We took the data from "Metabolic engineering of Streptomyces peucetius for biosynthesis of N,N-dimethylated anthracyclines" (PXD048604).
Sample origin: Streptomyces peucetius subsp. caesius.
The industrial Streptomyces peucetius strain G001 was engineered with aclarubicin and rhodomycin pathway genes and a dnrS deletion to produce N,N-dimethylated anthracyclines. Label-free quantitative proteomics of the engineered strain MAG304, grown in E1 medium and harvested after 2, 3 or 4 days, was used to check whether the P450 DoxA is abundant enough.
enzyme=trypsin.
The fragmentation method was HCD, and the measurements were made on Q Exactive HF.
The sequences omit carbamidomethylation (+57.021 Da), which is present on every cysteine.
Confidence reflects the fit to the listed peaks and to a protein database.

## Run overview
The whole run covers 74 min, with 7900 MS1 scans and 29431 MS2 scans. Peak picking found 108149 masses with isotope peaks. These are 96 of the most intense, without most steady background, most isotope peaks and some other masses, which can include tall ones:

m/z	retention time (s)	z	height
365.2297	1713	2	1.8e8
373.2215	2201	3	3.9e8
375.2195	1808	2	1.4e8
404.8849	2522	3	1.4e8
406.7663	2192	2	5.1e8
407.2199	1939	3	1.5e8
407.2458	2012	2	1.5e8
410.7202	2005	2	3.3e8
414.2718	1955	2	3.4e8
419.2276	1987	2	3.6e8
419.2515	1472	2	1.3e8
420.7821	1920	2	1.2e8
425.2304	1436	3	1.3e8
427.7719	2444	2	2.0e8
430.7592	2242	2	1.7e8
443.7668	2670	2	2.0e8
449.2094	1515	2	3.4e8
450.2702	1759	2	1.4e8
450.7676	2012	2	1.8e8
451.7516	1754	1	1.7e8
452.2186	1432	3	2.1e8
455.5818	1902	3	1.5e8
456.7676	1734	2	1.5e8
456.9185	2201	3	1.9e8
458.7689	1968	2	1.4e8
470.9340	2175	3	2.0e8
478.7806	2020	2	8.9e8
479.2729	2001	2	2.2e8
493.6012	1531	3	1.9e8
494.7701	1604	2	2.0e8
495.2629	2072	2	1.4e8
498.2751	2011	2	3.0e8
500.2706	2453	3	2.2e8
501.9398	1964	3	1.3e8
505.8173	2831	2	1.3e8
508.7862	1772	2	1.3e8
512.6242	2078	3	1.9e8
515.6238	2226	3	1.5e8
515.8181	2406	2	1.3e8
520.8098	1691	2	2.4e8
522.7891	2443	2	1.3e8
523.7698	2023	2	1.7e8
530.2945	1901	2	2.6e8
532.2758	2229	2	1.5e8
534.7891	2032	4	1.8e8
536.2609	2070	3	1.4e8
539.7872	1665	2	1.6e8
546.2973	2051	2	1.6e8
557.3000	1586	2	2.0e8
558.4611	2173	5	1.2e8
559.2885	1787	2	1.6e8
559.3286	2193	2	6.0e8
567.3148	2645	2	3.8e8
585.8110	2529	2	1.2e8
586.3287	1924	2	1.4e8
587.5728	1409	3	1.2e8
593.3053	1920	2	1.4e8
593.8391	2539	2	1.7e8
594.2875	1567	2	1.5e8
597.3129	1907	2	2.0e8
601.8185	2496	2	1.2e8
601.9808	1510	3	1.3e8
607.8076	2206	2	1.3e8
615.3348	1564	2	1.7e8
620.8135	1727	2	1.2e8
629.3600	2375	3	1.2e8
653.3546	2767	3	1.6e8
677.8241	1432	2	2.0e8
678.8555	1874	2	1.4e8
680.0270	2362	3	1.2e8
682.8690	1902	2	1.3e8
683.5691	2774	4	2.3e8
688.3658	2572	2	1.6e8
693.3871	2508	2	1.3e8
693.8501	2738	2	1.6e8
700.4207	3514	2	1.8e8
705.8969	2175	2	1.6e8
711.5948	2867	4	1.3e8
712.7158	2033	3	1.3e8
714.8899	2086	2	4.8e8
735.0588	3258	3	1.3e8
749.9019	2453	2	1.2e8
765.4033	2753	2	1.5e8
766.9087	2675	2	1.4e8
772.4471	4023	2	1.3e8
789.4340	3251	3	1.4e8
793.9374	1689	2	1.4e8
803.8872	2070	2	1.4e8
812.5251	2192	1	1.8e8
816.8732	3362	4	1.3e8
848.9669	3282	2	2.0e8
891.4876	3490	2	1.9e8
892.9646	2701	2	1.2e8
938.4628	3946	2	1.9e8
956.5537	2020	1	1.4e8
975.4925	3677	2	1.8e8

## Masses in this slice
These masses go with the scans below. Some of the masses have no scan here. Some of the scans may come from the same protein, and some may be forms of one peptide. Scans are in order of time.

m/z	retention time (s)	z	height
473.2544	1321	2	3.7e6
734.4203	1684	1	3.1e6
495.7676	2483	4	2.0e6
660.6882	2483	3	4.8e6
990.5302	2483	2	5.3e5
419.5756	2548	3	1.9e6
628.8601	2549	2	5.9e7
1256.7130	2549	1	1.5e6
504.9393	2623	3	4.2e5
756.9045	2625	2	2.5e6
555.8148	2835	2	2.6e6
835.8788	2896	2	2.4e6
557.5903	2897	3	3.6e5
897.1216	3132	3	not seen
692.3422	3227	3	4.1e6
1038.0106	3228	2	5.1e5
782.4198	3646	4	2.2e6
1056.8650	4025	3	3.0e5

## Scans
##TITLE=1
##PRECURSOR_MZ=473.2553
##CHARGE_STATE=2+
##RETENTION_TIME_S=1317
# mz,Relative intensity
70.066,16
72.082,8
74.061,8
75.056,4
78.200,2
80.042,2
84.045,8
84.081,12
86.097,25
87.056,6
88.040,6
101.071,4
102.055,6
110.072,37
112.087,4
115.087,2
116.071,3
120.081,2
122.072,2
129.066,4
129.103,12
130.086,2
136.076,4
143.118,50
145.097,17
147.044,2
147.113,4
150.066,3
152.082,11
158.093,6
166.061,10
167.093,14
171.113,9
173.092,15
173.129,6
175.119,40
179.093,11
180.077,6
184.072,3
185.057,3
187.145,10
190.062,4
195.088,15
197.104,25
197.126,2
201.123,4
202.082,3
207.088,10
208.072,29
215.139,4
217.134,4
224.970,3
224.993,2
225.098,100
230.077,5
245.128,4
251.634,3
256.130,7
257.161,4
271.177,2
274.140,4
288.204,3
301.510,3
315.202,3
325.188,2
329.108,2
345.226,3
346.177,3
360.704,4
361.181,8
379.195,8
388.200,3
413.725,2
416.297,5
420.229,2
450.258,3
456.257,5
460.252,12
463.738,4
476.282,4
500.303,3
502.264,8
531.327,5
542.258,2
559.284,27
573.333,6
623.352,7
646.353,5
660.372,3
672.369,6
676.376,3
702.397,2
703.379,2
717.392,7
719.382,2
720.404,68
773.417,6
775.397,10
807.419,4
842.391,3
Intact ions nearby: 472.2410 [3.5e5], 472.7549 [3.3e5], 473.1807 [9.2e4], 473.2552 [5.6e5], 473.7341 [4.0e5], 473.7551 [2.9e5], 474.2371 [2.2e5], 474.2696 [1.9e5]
Interpretation: TATLGPTER (fair, 75%)
Explained peaks: y1 (175.12), y4 (502.26), y4 2+ (251.63), y5 (559.28), y6 (672.37), y7 (773.42), b2 (173.09), b3 (274.14), y1-NH3 (158.09), y5-NH3 (542.26), y8-H2O 2+ (413.73), b3-H2O (256.13), a1 (74.06), a2 (145.10), Imm-P (70.07), Imm-E-H2O (84.05), Imm-L/I (86.10), Imm-E (102.06), Imm-R-NH3 (112.09)

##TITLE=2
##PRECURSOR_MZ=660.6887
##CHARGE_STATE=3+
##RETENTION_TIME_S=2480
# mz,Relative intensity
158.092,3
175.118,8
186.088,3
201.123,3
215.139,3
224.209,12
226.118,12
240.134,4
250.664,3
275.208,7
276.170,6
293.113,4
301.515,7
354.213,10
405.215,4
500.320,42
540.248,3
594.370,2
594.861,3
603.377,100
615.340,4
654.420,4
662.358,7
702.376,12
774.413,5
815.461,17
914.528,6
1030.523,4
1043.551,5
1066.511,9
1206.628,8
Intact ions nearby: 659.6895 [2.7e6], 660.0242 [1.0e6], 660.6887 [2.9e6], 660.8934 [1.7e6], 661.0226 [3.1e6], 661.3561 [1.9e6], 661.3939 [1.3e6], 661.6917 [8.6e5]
Interpretation: FKEINAAYEVLSDPQKK (firm, 99%)
From: Chaperone protein DnaJ (dnaJ, A0ABY6I510)
Explained peaks: y2 (275.21), y4 (500.32), y4 2+ (250.66), y5 (615.34), y6 (702.38), y7 (815.46), y8 (914.53), y10 (1206.63), b2 (276.17), b3 (405.22), b7 (774.41), b9 (1066.51), internal-PQK (354.21)

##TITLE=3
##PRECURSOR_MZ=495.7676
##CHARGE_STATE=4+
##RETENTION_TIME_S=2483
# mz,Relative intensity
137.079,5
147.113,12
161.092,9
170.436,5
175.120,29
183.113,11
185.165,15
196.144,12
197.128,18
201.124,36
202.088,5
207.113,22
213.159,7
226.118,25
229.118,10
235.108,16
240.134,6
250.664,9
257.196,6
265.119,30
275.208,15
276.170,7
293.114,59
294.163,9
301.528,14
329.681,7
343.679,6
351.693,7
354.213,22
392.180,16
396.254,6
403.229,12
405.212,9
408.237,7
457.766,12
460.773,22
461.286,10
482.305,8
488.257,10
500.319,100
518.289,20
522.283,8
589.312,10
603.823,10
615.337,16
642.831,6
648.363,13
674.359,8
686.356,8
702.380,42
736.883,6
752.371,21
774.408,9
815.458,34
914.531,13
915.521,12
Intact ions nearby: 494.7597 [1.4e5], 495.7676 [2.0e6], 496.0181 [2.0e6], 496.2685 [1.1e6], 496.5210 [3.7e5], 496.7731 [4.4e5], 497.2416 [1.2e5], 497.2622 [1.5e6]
The same neutral mass as scan 2, at another charge and at about the same time. Shared peaks include scan 2's b7, y2, y4, y4 2+, y5, y6, y7 and y8.
Interpretation: FKEINAAYEVLSDPQKK (firm, 99%)
From: Chaperone protein DnaJ (dnaJ, A0ABY6I510)
Explained peaks: y1 (147.11), y2 (275.21), y4 (500.32), y4 2+ (250.66), y5 (615.34), y6 (702.38), y6 2+ (351.69), y7 (815.46), y7 2+ (408.24), y8 (914.53), y8 2+ (457.77), y9 2+ (522.28), y10 2+ (603.82), y13 3+ (488.26), b2 (276.17), b3 (405.21), b4 (518.29), b7 (774.41), y2-H2O (257.20), y4-H2O (482.31), b6-NH3 (686.36), b6-NH3 2+ (343.68), b12-H2O 2+ (674.36), internal-LS-H2O (183.11), internal-VL-CO (185.17), internal-LS (201.12), internal-AY-CO (207.11), internal-VL (213.16), internal-PQ (226.12), internal-EV (229.12), internal-AY (235.11), internal-YE-CO (265.12), internal-YE (293.11), internal-PQK (354.21), internal-YEV (392.18)

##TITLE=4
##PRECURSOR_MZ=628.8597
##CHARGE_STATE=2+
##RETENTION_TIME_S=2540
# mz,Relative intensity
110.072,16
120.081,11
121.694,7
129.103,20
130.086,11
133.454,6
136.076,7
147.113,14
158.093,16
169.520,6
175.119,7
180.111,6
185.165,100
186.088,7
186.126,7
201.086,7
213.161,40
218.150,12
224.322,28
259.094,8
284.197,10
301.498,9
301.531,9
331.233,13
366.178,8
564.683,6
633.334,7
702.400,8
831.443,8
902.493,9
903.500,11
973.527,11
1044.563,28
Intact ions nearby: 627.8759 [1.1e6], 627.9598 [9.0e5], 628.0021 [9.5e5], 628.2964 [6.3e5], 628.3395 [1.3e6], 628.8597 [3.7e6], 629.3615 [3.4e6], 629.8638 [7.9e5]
Interpretation: IVAAAEEELLAK (firm, 99%)
Explained peaks: y1 (147.11), y2 (218.15), y3 (331.23), y6 (702.40), y7 (831.44), y8 (902.49), y9 (973.53), y10 (1044.56), b2 (213.16), b3 (284.20), y1-H2O (129.10), y1-NH3 (130.09), a2 (185.17), internal-AE (201.09), internal-EE (259.09)

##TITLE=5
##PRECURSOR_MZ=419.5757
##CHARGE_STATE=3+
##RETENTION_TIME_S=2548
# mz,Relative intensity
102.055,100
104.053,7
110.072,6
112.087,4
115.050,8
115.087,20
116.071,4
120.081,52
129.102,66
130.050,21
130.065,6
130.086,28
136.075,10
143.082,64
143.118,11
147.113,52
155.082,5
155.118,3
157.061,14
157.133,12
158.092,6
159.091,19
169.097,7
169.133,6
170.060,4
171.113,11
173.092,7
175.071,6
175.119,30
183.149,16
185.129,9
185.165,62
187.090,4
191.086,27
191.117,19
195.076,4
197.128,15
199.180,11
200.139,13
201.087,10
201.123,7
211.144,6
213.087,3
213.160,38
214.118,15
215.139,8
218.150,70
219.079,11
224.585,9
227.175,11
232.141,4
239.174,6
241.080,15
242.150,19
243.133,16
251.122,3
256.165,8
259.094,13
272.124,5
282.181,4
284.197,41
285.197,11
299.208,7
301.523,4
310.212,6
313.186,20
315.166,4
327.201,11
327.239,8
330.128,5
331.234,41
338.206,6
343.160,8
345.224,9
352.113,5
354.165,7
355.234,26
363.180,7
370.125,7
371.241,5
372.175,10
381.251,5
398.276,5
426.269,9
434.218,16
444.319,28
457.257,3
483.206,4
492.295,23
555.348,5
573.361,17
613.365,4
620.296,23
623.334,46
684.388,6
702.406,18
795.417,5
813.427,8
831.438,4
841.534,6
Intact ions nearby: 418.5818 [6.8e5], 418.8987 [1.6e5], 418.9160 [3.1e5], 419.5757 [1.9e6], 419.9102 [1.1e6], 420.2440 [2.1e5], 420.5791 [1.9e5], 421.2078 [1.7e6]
The same neutral mass as scan 4, at another charge and at about the same time. Shared peaks include scan 4's b2, b3, y1, y2, y3 and y6.
Interpretation: IVAAAEEELLAK (firm, 99%)
Explained peaks: y1 (147.11), y2 (218.15), y3 (331.23), y4 (444.32), y5 (573.36), y6 (702.41), b2 (213.16), b3 (284.20), b4 (355.23), b5 (426.27), y1-H2O (129.10), y1-NH3 (130.09), y2-H2O (200.14), y2-NH3 (201.12), y5-H2O (555.35), y6-H2O (684.39), a2 (185.17), a4 (327.24), a5 (398.28), internal-AAA (214.12), internal-VAA (242.15), internal-AAE (272.12), internal-VAAA (313.19), internal-AEE (330.13), internal-AAAE (343.16), internal-EEL-H2O (354.17), internal-EEL (372.18), Imm-E (102.06)

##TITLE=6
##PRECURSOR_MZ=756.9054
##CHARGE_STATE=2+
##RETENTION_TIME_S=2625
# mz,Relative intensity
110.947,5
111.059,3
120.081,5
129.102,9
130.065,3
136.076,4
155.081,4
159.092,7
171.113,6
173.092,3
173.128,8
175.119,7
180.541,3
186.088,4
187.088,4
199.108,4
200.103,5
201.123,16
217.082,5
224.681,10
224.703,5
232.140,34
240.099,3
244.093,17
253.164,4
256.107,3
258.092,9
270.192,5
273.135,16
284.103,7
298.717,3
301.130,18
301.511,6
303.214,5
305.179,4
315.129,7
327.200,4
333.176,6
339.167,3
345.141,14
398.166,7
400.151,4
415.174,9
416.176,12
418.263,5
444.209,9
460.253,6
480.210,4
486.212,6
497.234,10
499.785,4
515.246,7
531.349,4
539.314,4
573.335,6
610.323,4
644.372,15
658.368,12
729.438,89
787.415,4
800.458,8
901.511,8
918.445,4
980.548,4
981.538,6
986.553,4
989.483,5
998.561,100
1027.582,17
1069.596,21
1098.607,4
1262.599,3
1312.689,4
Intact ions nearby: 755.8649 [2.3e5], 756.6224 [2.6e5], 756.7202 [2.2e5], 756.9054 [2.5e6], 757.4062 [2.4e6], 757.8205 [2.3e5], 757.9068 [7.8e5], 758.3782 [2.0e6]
Interpretation: VTDQAPTGVALLDGR (firm, 99%)
From: GPP34 family phosphoprotein (OGH68_22420, A0ABY6IDM5)
Explained peaks: y1 (175.12), y2 (232.14), y4 (460.25), y5 (573.34), y6 (644.37), y8 (800.46), y9 (901.51), y10 (998.56), y10 2+ (499.79), y11 (1069.60), y13 (1312.69), b2 (201.12), b4 (444.21), b5 (515.25), y10-H2O (980.55), y10-NH3 (981.54), b5-H2O (497.23), a2 (173.13), internal-DQA (315.13), internal-TDQ (345.14), internal-TDQA (416.18)

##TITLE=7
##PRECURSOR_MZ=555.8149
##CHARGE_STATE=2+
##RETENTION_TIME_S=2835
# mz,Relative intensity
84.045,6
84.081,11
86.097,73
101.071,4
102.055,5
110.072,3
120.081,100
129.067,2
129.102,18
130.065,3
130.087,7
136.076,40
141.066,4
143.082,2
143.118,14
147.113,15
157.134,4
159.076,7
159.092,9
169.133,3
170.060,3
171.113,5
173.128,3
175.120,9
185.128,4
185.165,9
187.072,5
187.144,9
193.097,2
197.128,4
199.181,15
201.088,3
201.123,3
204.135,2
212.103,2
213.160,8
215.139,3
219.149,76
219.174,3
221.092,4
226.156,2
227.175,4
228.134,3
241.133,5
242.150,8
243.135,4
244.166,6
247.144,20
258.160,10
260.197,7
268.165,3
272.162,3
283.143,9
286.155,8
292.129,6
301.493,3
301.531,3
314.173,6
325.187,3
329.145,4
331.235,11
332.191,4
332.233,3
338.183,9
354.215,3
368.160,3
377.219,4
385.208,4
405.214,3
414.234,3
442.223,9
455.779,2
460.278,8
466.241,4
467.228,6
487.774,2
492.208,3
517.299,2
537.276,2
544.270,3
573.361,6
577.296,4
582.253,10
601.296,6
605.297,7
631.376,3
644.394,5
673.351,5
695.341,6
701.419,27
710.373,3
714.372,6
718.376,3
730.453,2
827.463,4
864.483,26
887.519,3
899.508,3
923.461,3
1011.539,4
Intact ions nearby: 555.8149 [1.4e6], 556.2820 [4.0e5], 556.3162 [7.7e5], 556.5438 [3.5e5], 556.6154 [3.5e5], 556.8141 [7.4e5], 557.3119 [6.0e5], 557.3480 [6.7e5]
Interpretation: VFYGAIEAIK (firm, 99%)
Explained peaks: y1 (147.11), y2 (260.20), y3 (331.24), y4 (460.28), y5 (573.36), y6 (644.39), y7 (701.42), y8 (864.48), b2 (247.14), b4 (467.23), y1-H2O (129.10), y1-NH3 (130.09), a2 (219.15), internal-GA-CO (101.07), internal-GA (129.07), internal-AI-CO (157.13), internal-AI (185.13), internal-YG-CO (193.10), internal-EA (201.09), internal-IE-CO (215.14), internal-YG (221.09), internal-GAI (242.15), internal-IE (243.14), internal-YGA (292.13), internal-AIE (314.17), internal-FYG (368.16), internal-AIEA (385.21), internal-YGAI (405.21), Imm-E-H2O (84.05), Imm-K-NH3 (84.08), Imm-L/I (86.10), Imm-E (102.06), Imm-F (120.08), Imm-Y (136.08)

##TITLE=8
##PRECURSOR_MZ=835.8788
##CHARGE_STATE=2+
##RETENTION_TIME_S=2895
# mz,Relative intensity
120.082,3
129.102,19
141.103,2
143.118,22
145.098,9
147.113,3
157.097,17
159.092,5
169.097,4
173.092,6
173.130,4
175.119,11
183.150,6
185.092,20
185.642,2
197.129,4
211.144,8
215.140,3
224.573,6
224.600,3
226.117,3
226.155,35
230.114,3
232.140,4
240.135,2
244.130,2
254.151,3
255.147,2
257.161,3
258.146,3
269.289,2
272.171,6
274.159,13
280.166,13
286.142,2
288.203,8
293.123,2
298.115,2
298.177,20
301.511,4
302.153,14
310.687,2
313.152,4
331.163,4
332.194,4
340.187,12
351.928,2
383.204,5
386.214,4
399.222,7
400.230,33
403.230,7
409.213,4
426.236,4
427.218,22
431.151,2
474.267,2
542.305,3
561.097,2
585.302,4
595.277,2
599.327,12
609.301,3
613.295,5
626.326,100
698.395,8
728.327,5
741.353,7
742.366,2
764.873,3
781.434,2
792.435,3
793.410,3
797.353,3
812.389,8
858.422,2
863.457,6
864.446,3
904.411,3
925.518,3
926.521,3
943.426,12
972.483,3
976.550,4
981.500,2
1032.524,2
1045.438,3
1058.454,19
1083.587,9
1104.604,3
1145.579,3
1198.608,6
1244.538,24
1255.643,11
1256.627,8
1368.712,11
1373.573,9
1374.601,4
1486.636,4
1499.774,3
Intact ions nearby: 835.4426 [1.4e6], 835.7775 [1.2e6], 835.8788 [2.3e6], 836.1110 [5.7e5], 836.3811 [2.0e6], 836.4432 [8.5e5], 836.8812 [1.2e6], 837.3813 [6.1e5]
Interpretation: SPLEWDMADPEPAGR (firm, 99%)
Explained peaks: y1 (175.12), y2 (232.14), y4 (400.23), y6 (626.33), y7 (741.35), y8 (812.39), y9 (943.43), y10 (1058.45), y11 (1244.54), y12 (1373.57), b2 (185.09), b3 (298.18), b4 (427.22), b5 (613.30), b6 (728.33), b9 (1045.44), y4-NH3 (383.20), y6-NH3 (609.30), b3-H2O (280.17), b4-H2O (409.21), a2 (157.10), a4 (399.22), a5 (585.30), internal-PA-CO (141.10), internal-PA (169.10), internal-PL-CO (183.15), internal-PL (211.14), internal-PAG (226.12), internal-PLE (340.19), Imm-W (159.09)

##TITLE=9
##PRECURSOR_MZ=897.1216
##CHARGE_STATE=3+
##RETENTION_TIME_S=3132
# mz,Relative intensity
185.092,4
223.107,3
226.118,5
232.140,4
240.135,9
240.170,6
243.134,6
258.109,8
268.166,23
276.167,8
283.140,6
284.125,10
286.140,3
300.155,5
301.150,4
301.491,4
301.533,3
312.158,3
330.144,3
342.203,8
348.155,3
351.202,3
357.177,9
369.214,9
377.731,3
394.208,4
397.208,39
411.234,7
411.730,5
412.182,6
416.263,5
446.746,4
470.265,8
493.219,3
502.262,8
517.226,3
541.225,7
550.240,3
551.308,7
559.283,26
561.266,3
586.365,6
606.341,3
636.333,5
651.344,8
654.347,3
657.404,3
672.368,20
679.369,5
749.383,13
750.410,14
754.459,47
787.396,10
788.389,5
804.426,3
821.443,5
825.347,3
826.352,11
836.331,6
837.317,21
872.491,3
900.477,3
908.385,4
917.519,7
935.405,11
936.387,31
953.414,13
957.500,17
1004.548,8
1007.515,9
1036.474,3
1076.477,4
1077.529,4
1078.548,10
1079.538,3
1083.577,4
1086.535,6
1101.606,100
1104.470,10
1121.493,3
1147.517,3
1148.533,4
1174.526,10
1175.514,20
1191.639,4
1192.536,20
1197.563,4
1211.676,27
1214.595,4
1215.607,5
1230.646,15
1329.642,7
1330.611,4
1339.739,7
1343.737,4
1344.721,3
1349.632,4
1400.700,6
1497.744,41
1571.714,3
Interpretation: QPFHGGDDVPAAPGLEPSYPAGLAIGR (firm, 99%)
Explained peaks: y2 (232.14), y4 (416.26), y6 (586.37), y7 (657.40), y8 (754.46), y8 2+ (377.73), y9 (917.52), y10 (1004.55), y11 (1101.61), y11 2+ (551.31), y12 (1230.65), y13 (1343.74), y13 2+ (672.37), b2 (226.12), b9 (953.41), b11 (1121.49), b12 (1192.54), y8-NH3 2+ (369.21), b4-NH3 (493.22), b5-NH3 (550.24), b8-H2O (836.33), b8-NH3 (837.32), b9-H2O (935.41), b9-NH3 (936.39), b10-NH3 2+ (517.23), b11-NH3 (1104.47), b12-H2O (1174.53), b12-NH3 (1175.51), b16-NH3 (1571.71), internal-PS (185.09), internal-PAA (240.14), internal-LE (243.13), internal-VPA (268.17), internal-GLE (300.16), internal-DVP (312.16), internal-PSY-H2O (330.14), internal-PSY (348.16), internal-PAAPG (394.21), internal-PGLE (397.21)

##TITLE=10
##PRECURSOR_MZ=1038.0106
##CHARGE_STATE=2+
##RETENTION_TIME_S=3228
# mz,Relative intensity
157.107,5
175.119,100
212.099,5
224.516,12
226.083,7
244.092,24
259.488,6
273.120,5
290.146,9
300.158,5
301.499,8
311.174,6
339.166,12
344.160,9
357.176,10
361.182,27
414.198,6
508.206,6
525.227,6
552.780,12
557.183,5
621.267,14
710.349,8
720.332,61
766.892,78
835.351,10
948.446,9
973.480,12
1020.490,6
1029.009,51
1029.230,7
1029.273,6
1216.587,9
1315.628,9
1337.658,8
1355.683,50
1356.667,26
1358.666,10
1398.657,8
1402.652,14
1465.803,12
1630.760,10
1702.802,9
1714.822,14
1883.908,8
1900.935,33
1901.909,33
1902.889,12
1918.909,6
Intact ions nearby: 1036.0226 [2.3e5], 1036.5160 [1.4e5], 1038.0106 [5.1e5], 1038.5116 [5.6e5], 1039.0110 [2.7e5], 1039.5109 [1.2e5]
Interpretation: ENIADLSVERLDVMEADR (firm, 99%)
Explained peaks: y1 (175.12), y2 (290.15), y3 (361.18), y5 (621.27), y6 (720.33), y7 (835.35), y8 (948.45), y9 2+ (552.78), y12 2+ (710.35), y13 2+ (766.89), y17 2+ (973.48), b2 (244.09), b3 (357.18), b12 (1355.68), b15 (1714.82), y1-H2O (157.11), y2-NH3 (273.12), y3-NH3 (344.16), y11-NH3 (1315.63), y12-NH3 (1402.65), y14-NH3 (1630.76), b2-H2O (226.08), b3-H2O (339.17), b5-H2O (525.23), b12-H2O (1337.66), parent-H2O 2+ (1029.01), internal-IAD (300.16), internal-NIAD (414.20)

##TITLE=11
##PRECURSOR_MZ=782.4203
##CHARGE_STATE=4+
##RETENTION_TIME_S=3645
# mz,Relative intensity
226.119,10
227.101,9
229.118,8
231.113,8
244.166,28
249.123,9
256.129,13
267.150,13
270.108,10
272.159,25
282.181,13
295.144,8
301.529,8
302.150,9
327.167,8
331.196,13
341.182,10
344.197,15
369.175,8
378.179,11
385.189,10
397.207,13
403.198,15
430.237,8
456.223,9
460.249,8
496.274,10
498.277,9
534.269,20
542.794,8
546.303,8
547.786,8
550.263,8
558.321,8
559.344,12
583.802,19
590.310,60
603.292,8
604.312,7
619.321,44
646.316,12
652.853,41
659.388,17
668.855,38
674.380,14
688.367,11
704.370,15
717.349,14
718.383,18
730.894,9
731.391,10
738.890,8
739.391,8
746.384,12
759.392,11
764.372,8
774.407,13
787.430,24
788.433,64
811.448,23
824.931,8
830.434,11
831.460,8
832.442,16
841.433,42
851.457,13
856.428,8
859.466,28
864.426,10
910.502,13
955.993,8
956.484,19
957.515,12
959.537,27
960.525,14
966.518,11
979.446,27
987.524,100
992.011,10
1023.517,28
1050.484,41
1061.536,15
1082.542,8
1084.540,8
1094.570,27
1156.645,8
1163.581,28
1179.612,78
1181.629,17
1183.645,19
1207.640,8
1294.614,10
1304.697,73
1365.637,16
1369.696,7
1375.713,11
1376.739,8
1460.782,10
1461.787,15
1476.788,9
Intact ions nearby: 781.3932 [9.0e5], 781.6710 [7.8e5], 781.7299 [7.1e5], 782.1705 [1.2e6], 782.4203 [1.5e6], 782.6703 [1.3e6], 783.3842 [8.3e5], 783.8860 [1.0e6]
Interpretation: LREFIEAQPVFFTATAPLAGDGHVNLSPK with an M+1 precursor (firm, 99%)
Explained peaks: y2 (244.17), y3 (331.20), y5 (558.32), y8 (851.46), y9 (966.52), y10 (1023.52), y11 (1094.57), y11 2+ (547.79), y12 (1207.64), y13 (1304.70), y13 2+ (652.85), y14 (1375.71), y14 2+ (688.37), y15 (1476.79), y15 2+ (738.89), y16 2+ (774.41), y17 2+ (824.93), b4 (546.30), b5 (659.39), b6 (788.43), b7 (859.47), b7 2+ (430.24), b8 (987.52), b9 2+ (542.79), b10 (1183.65), b12 2+ (739.39), y21-NH3 2+ (1061.54), b9-NH3 2+ (534.27), b12-NH3 (1460.78), b12-NH3 2+ (730.89), internal-APL (282.18), internal-ATAP (341.18), internal-PVF (344.20), b12-NH3 2+ isotope (731.39), b12-NH3 isotope (1461.79)

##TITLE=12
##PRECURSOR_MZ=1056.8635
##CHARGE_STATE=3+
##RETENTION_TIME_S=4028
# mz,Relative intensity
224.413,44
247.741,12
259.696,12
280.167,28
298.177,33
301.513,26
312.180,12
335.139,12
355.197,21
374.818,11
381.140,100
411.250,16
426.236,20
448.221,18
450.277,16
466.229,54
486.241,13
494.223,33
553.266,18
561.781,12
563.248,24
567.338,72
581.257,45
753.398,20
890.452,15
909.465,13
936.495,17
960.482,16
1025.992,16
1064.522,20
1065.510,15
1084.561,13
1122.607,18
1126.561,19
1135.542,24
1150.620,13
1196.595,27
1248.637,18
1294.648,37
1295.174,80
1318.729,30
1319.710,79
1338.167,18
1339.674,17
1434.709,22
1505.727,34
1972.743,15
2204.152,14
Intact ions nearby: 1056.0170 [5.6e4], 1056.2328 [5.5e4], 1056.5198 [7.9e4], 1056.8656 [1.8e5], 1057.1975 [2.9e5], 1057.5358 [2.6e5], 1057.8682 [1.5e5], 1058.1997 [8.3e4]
Interpretation: EN(-nh3)GPLSPVAASLMTAQIADALASSHADGVVHR (speculative, 35%)
Explained peaks: y2 (312.18), y3 (411.25), y5 (567.34), y7 (753.40), y8 (890.45), y10 (1064.52), y11 (1135.54), y12 (1248.64), y14 (1434.71), y15 (1505.73), y18 2+ (909.47), y24 2+ (1196.60), y26 2+ (1294.65), y27 2+ (1338.17), b4 (381.14), b5 (494.22), b6 (581.26), y9-NH3 (960.48), b6-H2O (563.25), a5 (466.23), internal-PLS-H2O (280.17), internal-PLS (298.18), internal-GPLS (355.20), internal-PVAAS (426.24)

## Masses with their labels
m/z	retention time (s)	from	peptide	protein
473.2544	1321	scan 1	TATLGPTER (uncertain)	-
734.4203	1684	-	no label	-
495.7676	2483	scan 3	FKEINAAYEVLSDPQKK	dnaJ
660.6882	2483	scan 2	FKEINAAYEVLSDPQKK	dnaJ
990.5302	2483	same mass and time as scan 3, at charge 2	FKEINAAYEVLSDPQKK	dnaJ
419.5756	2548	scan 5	IVAAAEEELLAK	-
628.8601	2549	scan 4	IVAAAEEELLAK	-
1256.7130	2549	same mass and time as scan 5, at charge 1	IVAAAEEELLAK	-
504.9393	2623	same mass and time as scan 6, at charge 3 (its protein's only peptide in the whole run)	VTDQAPTGVALLDGR	GPP34 family phosphoprotein (A0ABY6IDM5) (rests on one peptide)
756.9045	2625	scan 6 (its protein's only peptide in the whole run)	VTDQAPTGVALLDGR	GPP34 family phosphoprotein (A0ABY6IDM5) (rests on one peptide)
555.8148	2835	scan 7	VFYGAIEAIK	-
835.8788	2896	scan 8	SPLEWDMADPEPAGR	-
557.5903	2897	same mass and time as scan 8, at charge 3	SPLEWDMADPEPAGR	-
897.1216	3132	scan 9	QPFHGGDDVPAAPGLEPSYPAGLAIGR	-
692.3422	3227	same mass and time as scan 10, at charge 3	ENIADLSVERLDVMEADR	-
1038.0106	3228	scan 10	ENIADLSVERLDVMEADR	-
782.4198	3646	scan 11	LREFIEAQPVFFTATAPLAGDGHVNLSPK with an M+1 precursor	-
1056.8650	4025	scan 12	EN(-nh3)GPLSPVAASLMTAQIADALASSHADGVVHR (only a guess)	-